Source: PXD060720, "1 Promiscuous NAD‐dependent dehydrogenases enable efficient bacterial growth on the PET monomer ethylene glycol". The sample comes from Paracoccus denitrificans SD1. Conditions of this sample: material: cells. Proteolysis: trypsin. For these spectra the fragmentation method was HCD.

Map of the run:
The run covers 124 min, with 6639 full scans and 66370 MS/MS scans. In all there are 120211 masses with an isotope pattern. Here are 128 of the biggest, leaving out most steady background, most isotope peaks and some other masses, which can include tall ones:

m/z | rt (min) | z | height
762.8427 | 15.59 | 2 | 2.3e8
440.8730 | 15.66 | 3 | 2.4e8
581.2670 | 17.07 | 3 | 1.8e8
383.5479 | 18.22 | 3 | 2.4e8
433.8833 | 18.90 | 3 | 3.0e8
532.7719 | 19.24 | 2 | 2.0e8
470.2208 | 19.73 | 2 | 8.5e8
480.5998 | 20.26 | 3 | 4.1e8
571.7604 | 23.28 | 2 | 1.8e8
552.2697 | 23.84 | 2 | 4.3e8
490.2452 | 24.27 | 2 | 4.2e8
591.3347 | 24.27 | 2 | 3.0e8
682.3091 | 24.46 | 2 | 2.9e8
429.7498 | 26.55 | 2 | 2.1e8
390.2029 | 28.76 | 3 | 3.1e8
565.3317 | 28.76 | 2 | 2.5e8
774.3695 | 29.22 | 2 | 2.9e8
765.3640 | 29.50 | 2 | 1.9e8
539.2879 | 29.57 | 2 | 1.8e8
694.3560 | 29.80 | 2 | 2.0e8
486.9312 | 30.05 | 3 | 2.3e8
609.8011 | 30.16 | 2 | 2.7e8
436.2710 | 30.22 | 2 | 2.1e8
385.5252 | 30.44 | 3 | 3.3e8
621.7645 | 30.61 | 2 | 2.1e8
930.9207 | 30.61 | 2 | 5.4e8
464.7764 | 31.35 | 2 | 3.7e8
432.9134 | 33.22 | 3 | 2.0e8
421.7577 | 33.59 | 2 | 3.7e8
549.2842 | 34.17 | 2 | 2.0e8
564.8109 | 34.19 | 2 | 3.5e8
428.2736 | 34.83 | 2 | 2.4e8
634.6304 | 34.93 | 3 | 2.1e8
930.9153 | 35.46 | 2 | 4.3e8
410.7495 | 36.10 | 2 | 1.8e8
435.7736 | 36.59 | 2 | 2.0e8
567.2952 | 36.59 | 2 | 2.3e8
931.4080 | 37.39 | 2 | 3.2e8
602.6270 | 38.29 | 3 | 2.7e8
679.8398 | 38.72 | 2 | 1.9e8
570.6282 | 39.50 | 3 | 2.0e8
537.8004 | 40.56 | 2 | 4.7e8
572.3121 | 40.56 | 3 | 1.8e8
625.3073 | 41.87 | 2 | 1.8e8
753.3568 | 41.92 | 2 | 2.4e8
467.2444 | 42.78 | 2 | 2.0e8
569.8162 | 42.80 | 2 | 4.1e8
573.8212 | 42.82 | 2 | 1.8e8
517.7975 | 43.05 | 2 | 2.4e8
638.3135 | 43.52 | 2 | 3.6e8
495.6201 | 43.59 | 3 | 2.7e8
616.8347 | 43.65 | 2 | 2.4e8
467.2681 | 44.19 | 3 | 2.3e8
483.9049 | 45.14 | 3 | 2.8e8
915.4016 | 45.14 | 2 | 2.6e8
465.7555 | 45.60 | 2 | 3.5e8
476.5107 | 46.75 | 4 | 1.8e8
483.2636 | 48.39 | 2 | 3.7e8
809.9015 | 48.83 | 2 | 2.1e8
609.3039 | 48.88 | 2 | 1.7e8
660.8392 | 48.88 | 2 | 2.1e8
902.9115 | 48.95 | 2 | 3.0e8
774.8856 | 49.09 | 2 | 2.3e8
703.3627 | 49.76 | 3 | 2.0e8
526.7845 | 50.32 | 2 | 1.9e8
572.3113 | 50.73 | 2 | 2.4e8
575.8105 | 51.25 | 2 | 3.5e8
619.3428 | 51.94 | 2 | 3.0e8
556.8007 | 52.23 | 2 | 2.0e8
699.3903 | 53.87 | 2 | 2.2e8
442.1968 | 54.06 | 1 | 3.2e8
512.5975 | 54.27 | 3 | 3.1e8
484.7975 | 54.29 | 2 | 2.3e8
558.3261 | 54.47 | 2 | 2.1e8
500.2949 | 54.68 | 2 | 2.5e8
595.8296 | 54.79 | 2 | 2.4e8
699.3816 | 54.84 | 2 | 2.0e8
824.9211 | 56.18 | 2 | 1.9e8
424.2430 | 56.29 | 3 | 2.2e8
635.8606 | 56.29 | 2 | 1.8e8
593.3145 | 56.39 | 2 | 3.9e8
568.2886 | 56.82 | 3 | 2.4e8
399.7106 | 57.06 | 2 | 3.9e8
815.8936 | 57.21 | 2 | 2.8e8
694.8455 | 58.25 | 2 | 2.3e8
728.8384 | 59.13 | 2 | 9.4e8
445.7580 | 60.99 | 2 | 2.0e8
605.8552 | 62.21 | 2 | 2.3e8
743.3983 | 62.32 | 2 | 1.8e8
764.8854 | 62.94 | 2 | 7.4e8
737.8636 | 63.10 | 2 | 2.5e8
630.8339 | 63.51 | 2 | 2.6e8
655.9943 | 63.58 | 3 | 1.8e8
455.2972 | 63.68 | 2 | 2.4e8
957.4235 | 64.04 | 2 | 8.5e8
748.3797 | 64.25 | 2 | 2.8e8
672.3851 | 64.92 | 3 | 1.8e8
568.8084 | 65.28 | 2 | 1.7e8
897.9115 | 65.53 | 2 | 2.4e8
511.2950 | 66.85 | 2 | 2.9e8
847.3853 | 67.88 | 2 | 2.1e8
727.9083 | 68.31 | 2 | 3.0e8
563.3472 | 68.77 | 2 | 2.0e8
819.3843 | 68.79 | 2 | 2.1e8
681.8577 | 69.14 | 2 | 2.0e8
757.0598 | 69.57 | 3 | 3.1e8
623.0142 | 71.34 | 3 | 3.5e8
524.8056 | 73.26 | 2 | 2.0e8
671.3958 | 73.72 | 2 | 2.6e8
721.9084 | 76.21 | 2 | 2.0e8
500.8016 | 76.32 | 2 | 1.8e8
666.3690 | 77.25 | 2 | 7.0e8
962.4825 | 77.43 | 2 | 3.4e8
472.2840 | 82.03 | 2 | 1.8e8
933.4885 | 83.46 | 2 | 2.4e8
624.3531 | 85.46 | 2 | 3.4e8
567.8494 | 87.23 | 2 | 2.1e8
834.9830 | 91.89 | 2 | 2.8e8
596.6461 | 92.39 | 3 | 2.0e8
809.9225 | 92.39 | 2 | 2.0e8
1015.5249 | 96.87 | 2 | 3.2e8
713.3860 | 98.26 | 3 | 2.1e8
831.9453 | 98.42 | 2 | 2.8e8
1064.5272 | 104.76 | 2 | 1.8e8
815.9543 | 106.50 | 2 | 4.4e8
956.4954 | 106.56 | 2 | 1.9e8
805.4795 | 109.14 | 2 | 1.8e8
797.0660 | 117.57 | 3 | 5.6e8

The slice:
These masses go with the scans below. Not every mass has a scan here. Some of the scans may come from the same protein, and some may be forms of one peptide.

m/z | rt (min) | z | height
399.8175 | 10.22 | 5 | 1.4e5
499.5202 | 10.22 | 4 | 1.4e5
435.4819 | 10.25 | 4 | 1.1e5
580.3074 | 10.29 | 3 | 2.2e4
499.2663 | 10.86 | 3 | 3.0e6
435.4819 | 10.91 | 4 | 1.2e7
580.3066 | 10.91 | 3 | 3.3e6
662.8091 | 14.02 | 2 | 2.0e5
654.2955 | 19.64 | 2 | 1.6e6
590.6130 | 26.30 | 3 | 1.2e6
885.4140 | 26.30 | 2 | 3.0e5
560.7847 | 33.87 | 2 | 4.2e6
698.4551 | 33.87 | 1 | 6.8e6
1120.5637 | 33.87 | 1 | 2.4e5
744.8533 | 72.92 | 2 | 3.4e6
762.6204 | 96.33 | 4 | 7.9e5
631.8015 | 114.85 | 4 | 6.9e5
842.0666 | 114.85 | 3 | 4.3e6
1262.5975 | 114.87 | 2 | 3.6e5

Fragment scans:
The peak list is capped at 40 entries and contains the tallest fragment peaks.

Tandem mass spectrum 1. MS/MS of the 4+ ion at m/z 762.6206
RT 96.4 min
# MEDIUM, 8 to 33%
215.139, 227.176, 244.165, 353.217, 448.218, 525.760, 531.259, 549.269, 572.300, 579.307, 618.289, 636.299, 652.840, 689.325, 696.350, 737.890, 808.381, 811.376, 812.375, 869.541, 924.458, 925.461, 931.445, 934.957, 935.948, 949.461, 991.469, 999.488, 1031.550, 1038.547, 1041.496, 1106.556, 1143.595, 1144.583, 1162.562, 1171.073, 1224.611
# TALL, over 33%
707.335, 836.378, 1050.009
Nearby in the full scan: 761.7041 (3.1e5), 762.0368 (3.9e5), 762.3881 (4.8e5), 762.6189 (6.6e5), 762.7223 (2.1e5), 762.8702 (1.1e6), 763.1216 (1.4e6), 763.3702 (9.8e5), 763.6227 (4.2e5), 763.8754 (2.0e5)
Peak identities: -
Candidate peptides: not identified

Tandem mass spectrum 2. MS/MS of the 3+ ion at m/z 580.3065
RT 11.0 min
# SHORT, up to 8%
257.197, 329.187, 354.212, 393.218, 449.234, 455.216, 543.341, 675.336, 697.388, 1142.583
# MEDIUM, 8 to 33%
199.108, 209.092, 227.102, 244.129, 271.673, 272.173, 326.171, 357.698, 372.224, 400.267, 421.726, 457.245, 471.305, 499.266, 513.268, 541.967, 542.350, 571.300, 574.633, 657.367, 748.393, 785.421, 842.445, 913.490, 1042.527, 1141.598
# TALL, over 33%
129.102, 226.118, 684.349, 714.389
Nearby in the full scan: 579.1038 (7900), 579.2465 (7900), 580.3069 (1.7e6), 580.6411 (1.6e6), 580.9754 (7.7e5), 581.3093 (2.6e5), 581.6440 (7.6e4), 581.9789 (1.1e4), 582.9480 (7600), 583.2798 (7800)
Peak identities:
mz,ion
272.173,y2
400.267,y3
471.305,y4
271.673,y5^2+
657.367,y6
329.187,y6^2+
714.389,y7
357.698,y7^2+
785.421,y8
393.218,y8^2+
842.445,y9
421.726,y9^2+
913.490,y10
457.245,y10^2+
1042.527,y11
1141.598,y12
571.300,y12^2+
684.349,y14^2+
748.393,y15^2+
499.266,y15^3+
541.967,y16^3+
244.129,b2
372.224,b3
697.388,b6
449.234,b8^2+
513.268,b10^2+
675.336,y14-H2O^2+
226.118,b2-H2O
227.102,b2-NH3
354.212,b3-H2O
574.633,precursor-NH3^3+
257.197,KK internal
326.171,PEV internal
455.216,PEVE internal
Candidate peptides:
1) DKKPEVEAGAGDAAKPR | 98%

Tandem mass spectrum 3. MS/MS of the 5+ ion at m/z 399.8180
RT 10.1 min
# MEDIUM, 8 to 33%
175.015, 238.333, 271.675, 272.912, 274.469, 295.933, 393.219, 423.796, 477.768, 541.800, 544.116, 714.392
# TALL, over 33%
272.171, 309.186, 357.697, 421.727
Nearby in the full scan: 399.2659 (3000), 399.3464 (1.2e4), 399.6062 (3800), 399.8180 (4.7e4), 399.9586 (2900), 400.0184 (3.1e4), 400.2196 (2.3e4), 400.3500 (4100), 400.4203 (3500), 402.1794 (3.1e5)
Compared with scan 2, this peptide measures about 256.16 Da heavier. The peaks in common include that scan's y2, y5^2+, y7, y7^2+, y8^2+ and y9^2+.
Peak identities:
mz,ion
272.171,y2
271.675,y5^2+
714.392,y7
357.697,y7^2+
393.219,y8^2+
421.727,y9^2+
541.800,b10^2+
Candidate peptides:
1) AGKDKKPEVEAGAGDAAKPR | 90%

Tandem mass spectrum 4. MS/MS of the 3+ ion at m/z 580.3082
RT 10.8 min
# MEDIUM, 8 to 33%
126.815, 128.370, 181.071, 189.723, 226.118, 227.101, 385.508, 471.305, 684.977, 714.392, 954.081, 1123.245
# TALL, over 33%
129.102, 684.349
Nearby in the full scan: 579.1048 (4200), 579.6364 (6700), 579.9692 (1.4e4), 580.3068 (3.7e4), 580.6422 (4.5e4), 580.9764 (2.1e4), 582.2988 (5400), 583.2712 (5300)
The same precursor as scan 2 and at about the same time. Shared peaks include scan 2's y4, y7 and y14^2+.
Peak identities:
mz,ion
471.305,y4
714.392,y7
684.349,y14^2+
226.118,b2-H2O
227.101,b2-NH3
Candidate peptides:
1) DKKPEVEAGAGDAAKPR | 60%

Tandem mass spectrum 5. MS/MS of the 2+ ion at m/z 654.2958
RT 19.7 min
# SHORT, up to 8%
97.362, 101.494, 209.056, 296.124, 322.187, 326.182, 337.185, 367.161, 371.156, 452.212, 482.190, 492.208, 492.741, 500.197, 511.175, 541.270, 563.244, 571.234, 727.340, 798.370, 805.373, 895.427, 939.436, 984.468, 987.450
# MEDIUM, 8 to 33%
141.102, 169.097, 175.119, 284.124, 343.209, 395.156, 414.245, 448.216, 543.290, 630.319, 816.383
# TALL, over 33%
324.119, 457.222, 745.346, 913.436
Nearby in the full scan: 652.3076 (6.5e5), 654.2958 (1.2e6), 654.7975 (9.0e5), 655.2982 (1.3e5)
Peak identities:
mz,ion
175.119,y1
343.209,y3
414.245,y4
543.290,y5
630.319,y6
745.346,y7
816.383,y8
913.436,y9
457.222,y9^2+
984.468,y10
492.741,y10^2+
541.270,y11^2+
324.119,b3
395.156,b4
492.208,b5
563.244,b6
326.182,y3-NH3
727.340,y7-H2O
798.370,y8-H2O
895.427,y9-H2O
448.216,y9-H2O^2+
209.056,b2-H2O
296.124,a3
367.161,a4
141.102,PA-CO internal
169.097,PA internal
284.124,DPA internal
337.185,PAPA internal
371.156,PADS internal
452.212,PAPAD internal
500.197,PADSE internal
571.234,PADSEA internal
Candidate peptides:
1) (pyro)-QDPAPADSEAPAR | 99%

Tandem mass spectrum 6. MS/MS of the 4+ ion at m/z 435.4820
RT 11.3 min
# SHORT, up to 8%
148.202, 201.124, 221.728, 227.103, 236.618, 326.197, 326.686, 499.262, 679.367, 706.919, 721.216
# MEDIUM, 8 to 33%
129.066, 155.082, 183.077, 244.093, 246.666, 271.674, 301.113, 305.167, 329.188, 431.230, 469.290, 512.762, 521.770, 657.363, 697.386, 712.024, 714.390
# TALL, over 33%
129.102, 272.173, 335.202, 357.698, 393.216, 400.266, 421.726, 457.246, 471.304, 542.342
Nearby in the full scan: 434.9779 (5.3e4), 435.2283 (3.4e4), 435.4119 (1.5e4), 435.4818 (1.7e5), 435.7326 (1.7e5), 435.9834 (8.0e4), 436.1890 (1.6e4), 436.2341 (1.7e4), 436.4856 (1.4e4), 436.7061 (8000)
The same neutral mass as scan 2, at another charge and at about the same time. The peaks in common include scan 2's y6, y6^2+, y7, y7^2+, y8^2+, y9^2+, y10^2+ and y15^3+.
Peak identities:
mz,ion
272.173,y2
400.266,y3
471.304,y4
542.342,y5
271.674,y5^2+
657.363,y6
329.188,y6^2+
714.390,y7
357.698,y7^2+
393.216,y8^2+
421.726,y9^2+
457.246,y10^2+
305.167,y10^3+
521.770,y11^2+
499.262,y15^3+
697.386,b6
512.762,y11-H2O^2+
227.103,b2-NH3
431.230,precursor-NH3^4+
129.066,AG internal
244.093,AGD internal
301.113,GAGD internal
Candidate peptides:
1) DKKPEVEAGAGDAAKPR | 99%

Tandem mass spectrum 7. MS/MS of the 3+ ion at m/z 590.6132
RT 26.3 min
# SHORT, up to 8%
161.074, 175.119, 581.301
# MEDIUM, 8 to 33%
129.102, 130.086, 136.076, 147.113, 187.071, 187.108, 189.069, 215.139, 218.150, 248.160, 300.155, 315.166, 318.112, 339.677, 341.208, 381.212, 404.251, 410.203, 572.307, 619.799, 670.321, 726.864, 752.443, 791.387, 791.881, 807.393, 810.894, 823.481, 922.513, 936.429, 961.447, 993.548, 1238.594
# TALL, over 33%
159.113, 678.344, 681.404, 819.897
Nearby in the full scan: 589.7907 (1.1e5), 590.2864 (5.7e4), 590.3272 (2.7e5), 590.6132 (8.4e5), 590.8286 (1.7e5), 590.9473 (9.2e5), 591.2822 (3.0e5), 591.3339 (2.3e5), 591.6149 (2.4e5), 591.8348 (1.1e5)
Peak identities:
mz,ion
147.113,y1
218.150,y2
381.212,y3
678.344,y6
339.677,y6^2+
807.393,y7
936.429,y8
1238.594,y11
619.799,y11^2+
670.321,y12^2+
726.864,y13^2+
791.387,y14^2+
819.897,y15^2+
189.069,b2
318.112,b3
129.102,y1-H2O
130.086,y1-NH3
810.894,y15-H2O^2+
161.074,a2
187.071,GE internal
215.139,LT internal
300.155,GEL internal
136.076,immonium Y
Candidate peptides:
1) MGELTSSKEEPAEYAK | 99%

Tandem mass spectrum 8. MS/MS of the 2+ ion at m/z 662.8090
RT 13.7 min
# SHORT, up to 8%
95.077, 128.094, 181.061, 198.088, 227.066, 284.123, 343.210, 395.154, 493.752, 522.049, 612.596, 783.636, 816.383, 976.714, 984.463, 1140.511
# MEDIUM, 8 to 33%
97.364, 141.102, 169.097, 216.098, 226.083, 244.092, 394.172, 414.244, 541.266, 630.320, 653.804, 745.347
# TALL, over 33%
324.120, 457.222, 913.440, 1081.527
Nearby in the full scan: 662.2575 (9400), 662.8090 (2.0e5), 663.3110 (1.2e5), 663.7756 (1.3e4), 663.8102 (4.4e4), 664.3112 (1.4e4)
Against scan 5, the neutral mass is about 17.03 Da heavier. Shared peaks include scan 5's y3, y4, y6, y7, y8, y9, y9^2+ and y11^2+.
Peak identities:
mz,ion
343.210,y3
414.244,y4
630.320,y6
745.347,y7
816.383,y8
913.440,y9
457.222,y9^2+
1081.527,y11
541.266,y11^2+
244.092,b2
226.083,b2-H2O
227.066,b2-NH3
324.120,b3-NH3
394.172,b4-H2O
395.154,b4-NH3
216.098,a2
653.804,precursor-H2O^2+
141.102,PA-CO internal
169.097,PA internal
284.123,DPA internal
Candidate peptides:
1) QDPAPADSEAPAR | 99%

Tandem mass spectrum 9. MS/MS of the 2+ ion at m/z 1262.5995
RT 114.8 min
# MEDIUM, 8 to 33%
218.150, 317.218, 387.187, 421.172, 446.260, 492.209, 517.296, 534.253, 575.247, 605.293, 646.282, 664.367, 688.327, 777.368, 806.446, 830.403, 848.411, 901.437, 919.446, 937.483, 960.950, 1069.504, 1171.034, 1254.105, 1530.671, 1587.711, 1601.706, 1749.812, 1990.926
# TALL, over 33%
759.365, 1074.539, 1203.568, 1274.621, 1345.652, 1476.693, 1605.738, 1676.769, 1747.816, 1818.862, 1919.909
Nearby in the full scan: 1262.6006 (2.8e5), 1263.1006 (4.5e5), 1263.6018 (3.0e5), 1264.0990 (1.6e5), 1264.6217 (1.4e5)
Peak identities:
mz,ion
218.150,y2
317.218,y3
446.260,y4
517.296,y5
664.367,y6
806.446,y8
937.483,y9
1074.539,y10
1203.568,y11
1274.621,y12
1345.652,y13
1476.693,y14
1605.738,y15
1676.769,y16
1747.816,y17
1818.862,y18
1919.909,y19
1990.926,y20
1069.504,y21^2+
387.187,b4
534.253,b5
605.293,b6
777.368,b8
848.411,b9
919.446,b10
1587.711,b16
688.327,b7-H2O
759.365,b8-H2O
830.403,b9-H2O
901.437,b10-H2O
421.172,SDFA internal
Candidate peptides:
1) ALSDFATAAAEMAAEHMAAFAEVAK | 99%

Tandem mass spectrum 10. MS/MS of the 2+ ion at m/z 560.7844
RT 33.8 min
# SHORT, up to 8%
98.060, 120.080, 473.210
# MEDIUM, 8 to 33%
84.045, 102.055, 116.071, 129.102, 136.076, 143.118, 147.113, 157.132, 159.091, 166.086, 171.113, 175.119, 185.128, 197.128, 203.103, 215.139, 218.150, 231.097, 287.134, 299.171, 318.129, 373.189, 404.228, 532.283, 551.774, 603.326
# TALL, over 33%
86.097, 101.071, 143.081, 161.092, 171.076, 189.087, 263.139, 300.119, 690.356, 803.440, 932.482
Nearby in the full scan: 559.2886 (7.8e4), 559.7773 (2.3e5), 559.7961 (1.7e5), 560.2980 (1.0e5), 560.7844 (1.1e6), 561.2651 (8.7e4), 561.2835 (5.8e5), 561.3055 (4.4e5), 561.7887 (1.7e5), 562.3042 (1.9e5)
Peak identities:
mz,ion
147.113,y1
218.150,y2
404.228,y3
532.283,y4
603.326,y5
690.356,y6
803.440,y7
932.482,y8
189.087,b2
318.129,b3
129.102,y1-H2O
171.076,b2-H2O
300.119,b3-H2O
161.092,a2
551.774,precursor-H2O^2+
203.103,TE-CO internal
231.097,TE internal
287.134,SAQ internal
473.210,SAQW internal
84.045,immonium E-H2O
86.097,immonium L/I
101.071,immonium Q
102.055,immonium E
159.091,immonium W
Candidate peptides:
1) STEISAQWAK | 99%

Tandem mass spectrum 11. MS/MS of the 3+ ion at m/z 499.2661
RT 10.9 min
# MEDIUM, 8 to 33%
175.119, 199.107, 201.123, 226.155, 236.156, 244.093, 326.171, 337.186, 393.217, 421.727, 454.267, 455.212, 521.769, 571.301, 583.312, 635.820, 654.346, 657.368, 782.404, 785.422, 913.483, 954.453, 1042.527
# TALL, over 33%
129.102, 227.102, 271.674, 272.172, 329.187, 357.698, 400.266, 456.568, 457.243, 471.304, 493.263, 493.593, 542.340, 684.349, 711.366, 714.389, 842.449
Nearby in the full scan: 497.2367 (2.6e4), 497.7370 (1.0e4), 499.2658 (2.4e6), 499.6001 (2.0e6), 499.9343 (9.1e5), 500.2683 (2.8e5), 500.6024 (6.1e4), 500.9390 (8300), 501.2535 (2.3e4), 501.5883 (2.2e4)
Compared with scan 2, the neutral mass is about 243.12 Da lighter. The peaks in common include that scan's y8^2+, y9, y9^2+, y10, y10^2+, y11, y12^2+ and y14^2+. Moved by the same mass: scan 2's b6 to 454.267 (b4 here).
Peak identities:
mz,ion
175.119,y1
272.172,y2
400.266,y3
471.304,y4
236.156,y4^2+
542.340,y5
271.674,y5^2+
657.368,y6
329.187,y6^2+
714.389,y7
357.698,y7^2+
785.422,y8
393.217,y8^2+
842.449,y9
421.727,y9^2+
913.483,y10
457.243,y10^2+
1042.527,y11
521.769,y11^2+
571.301,y12^2+
635.820,y13^2+
684.349,y14^2+
456.568,y14^3+
226.155,b2
454.267,b4
583.312,b5
654.346,b6
711.366,b7
782.404,b8
954.453,b10
337.186,b3-H2O
493.263,precursor-H2O^3+
493.593,precursor-NH3^3+
199.107,PE-CO internal
227.102,PE internal
244.093,AGD internal
326.171,PEV internal
455.212,PEVE internal
Candidate peptides:
1) KPEVEAGAGDAAKPR | 99%

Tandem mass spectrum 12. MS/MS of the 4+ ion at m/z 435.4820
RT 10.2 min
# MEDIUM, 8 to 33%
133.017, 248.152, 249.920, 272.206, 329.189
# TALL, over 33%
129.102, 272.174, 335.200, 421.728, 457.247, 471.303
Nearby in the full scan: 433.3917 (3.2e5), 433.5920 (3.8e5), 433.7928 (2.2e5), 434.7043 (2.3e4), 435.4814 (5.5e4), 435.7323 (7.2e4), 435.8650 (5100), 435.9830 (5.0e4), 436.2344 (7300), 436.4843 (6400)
The same precursor as scan 6. Shared peaks include that scan's y2, y4, y6^2+, y9^2+ and y10^2+.
Peak identities:
mz,ion
272.174,y2
471.303,y4
329.189,y6^2+
421.728,y9^2+
457.247,y10^2+
Candidate peptides:
1) DKKPEVEAGAGDAAKPR | 90%

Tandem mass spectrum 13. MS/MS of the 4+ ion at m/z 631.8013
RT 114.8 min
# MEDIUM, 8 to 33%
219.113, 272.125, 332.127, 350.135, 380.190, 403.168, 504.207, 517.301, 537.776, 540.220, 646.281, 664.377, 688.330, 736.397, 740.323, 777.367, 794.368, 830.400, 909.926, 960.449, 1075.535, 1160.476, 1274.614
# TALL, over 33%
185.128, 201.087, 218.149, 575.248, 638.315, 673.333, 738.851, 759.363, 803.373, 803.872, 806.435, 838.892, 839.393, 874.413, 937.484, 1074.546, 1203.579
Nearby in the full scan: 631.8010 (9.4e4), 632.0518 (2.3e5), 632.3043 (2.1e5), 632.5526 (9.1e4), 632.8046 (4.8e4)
Same neutral mass as scan 9, in a different charge state and at about the same time. Recurring here: scan 9's y2, y5, y6, y8, y9, y10, y11 and y12.
Peak identities:
mz,ion
218.149,y2
517.301,y5
664.377,y6
806.435,y8
937.484,y9
1074.546,y10
537.776,y10^2+
1203.579,y11
1274.614,y12
673.333,y13^2+
738.851,y14^2+
803.373,y15^2+
838.892,y16^2+
874.413,y17^2+
909.926,y18^2+
960.449,y19^2+
185.128,b2
777.367,b8
794.368,b16^2+
688.330,b7-H2O
759.363,b8-H2O
830.400,b9-H2O
201.087,AE internal
219.113,FA internal
272.125,AAE internal
332.127,AEM internal
350.135,SDF internal
403.168,AAEM internal
803.872,y15^2+ M+1
839.393,y16^2+ M+1
Candidate peptides:
1) ALSDFATAAAEMAAEHMAAFAEVAK | 99%

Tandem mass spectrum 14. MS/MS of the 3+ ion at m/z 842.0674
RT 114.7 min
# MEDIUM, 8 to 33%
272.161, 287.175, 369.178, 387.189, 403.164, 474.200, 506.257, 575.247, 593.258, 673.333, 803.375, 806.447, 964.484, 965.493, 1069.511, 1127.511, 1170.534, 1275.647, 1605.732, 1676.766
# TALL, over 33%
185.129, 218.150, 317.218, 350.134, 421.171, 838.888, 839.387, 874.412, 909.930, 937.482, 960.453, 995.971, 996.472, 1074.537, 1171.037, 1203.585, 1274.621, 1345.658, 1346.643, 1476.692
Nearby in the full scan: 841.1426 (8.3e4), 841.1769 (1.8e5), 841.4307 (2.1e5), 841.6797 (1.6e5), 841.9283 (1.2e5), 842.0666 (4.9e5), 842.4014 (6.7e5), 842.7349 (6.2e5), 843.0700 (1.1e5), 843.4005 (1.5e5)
The same neutral mass as scan 9, in a different charge state and at about the same time. Recurring here: that scan's y10, y11, y12, y13, y14, y15, y16 and y21^2+.
Peak identities:
mz,ion
218.150,y2
317.218,y3
806.447,y8
937.482,y9
1074.537,y10
1203.585,y11
1274.621,y12
1345.658,y13
673.333,y13^2+
1476.692,y14
1605.732,y15
803.375,y15^2+
1676.766,y16
838.888,y16^2+
874.412,y17^2+
909.930,y18^2+
960.453,y19^2+
995.971,y20^2+
1069.511,y21^2+
1170.534,y23^2+
185.129,b2
272.161,b3
387.189,b4
369.178,b4-H2O
350.134,SDF internal
403.164,AAEM internal
421.171,SDFA internal
839.387,y16^2+ M+1
996.472,y20^2+ M+1
1171.037,y23^2+ M+1
Candidate peptides:
1) ALSDFATAAAEMAAEHMAAFAEVAK | 99%

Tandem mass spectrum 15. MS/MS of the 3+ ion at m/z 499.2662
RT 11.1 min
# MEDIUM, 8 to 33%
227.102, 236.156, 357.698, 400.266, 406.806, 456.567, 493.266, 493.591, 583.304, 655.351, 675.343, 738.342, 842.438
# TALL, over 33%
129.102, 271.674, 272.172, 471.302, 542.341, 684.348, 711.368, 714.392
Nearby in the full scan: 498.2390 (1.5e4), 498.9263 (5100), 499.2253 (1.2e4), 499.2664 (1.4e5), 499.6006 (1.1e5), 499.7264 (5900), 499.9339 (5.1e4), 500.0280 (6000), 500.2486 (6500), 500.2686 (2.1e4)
Same precursor as scan 11 and at about the same time. The peaks in common include scan 11's y4^2+, y5, y5^2+, y7, y7^2+, y9, y14^2+ and y14^3+.
Peak identities:
mz,ion
272.172,y2
400.266,y3
471.302,y4
236.156,y4^2+
542.341,y5
271.674,y5^2+
714.392,y7
357.698,y7^2+
842.438,y9
684.348,y14^2+
456.567,y14^3+
583.304,b5
711.368,b7
675.343,y14-H2O^2+
493.266,precursor-H2O^3+
493.591,precursor-NH3^3+
227.102,PE internal
Candidate peptides:
1) KPEVEAGAGDAAKPR | 99%

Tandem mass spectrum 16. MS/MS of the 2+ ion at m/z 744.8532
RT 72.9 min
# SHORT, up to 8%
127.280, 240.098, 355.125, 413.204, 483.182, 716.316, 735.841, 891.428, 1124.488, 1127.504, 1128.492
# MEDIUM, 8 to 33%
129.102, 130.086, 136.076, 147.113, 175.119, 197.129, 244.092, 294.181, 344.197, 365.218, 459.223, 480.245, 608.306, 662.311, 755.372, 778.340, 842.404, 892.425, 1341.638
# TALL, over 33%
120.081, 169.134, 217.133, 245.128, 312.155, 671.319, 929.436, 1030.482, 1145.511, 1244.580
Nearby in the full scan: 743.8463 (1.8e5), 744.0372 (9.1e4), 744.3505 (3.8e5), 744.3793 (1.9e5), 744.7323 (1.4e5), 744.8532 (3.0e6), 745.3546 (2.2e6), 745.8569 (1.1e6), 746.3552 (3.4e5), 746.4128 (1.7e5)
Peak identities:
mz,ion
147.113,y1
294.181,y2
365.218,y3
480.245,y4
608.306,y5
755.372,y6
842.404,y7
929.436,y8
1030.482,y9
1145.511,y10
1244.580,y11
1341.638,y12
671.319,y12^2+
245.128,b2
344.197,b3
459.223,b4
1124.488,b10
129.102,y1-H2O
130.086,y1-NH3
1127.504,y10-H2O
1128.492,y10-NH3
662.311,y12-H2O^2+
217.133,a2
169.134,PV-CO internal
197.129,PV internal
244.092,QD internal
312.155,PVD internal
413.204,PVDT internal
120.081,immonium F
Candidate peptides:
1) FPVDTSSFQDAFK | 99%

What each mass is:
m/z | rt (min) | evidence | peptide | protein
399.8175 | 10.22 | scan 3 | AGKDKKPEVEAGAGDAAKPR | Poly(R)-hydroxyalkanoic acid synthase, class I (A1B0M5)
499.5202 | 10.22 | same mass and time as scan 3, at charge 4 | AGKDKKPEVEAGAGDAAKPR | Poly(R)-hydroxyalkanoic acid synthase, class I (A1B0M5)
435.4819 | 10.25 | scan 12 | DKKPEVEAGAGDAAKPR | Poly(R)-hydroxyalkanoic acid synthase, class I (A1B0M5)
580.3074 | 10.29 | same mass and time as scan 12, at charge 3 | DKKPEVEAGAGDAAKPR | Poly(R)-hydroxyalkanoic acid synthase, class I (A1B0M5)
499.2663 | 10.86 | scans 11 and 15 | KPEVEAGAGDAAKPR | Poly(R)-hydroxyalkanoic acid synthase, class I (A1B0M5)
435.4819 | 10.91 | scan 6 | DKKPEVEAGAGDAAKPR | Poly(R)-hydroxyalkanoic acid synthase, class I (A1B0M5)
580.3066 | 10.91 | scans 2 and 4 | DKKPEVEAGAGDAAKPR | Poly(R)-hydroxyalkanoic acid synthase, class I (A1B0M5)
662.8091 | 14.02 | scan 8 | QDPAPADSEAPAR | Poly(R)-hydroxyalkanoic acid synthase, class I (A1B0M5)
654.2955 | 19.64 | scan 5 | (pyro)-QDPAPADSEAPAR | Poly(R)-hydroxyalkanoic acid synthase, class I (A1B0M5)
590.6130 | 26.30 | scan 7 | MGELTSSKEEPAEYAK | Phasin (A1B0M6)
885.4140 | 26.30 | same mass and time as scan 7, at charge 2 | MGELTSSKEEPAEYAK | Phasin (A1B0M6)
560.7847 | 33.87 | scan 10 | STEISAQWAK | Phasin (A1B0M6)
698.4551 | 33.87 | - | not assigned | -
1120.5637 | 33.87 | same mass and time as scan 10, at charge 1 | STEISAQWAK | Phasin (A1B0M6)
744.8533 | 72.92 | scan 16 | FPVDTSSFQDAFK | Phasin (A1B0M6)
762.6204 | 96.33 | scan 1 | not assigned | -
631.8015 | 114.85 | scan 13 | ALSDFATAAAEMAAEHMAAFAEVAK | Phasin (A1B0M6)
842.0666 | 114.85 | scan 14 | ALSDFATAAAEMAAEHMAAFAEVAK | Phasin (A1B0M6)
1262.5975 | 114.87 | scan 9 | ALSDFATAAAEMAAEHMAAFAEVAK | Phasin (A1B0M6)

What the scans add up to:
- Scans 2, 3, 5, 6, 8, 11, 12 and 15: 4 peptides of Poly(R)-hydroxyalkanoic acid synthase, class I (Pden_0958, A1B0M5). These scans cover residues 2-21 and 39-51 of its 773 residues. Scan 4 may belong here too.
- Scans 7, 9, 10, 13, 14 and 16: 4 peptides of Phasin (Pden_0959, A1B0M6). These scans cover residues 18-30, 50-59 and 65-105 of its 157 residues.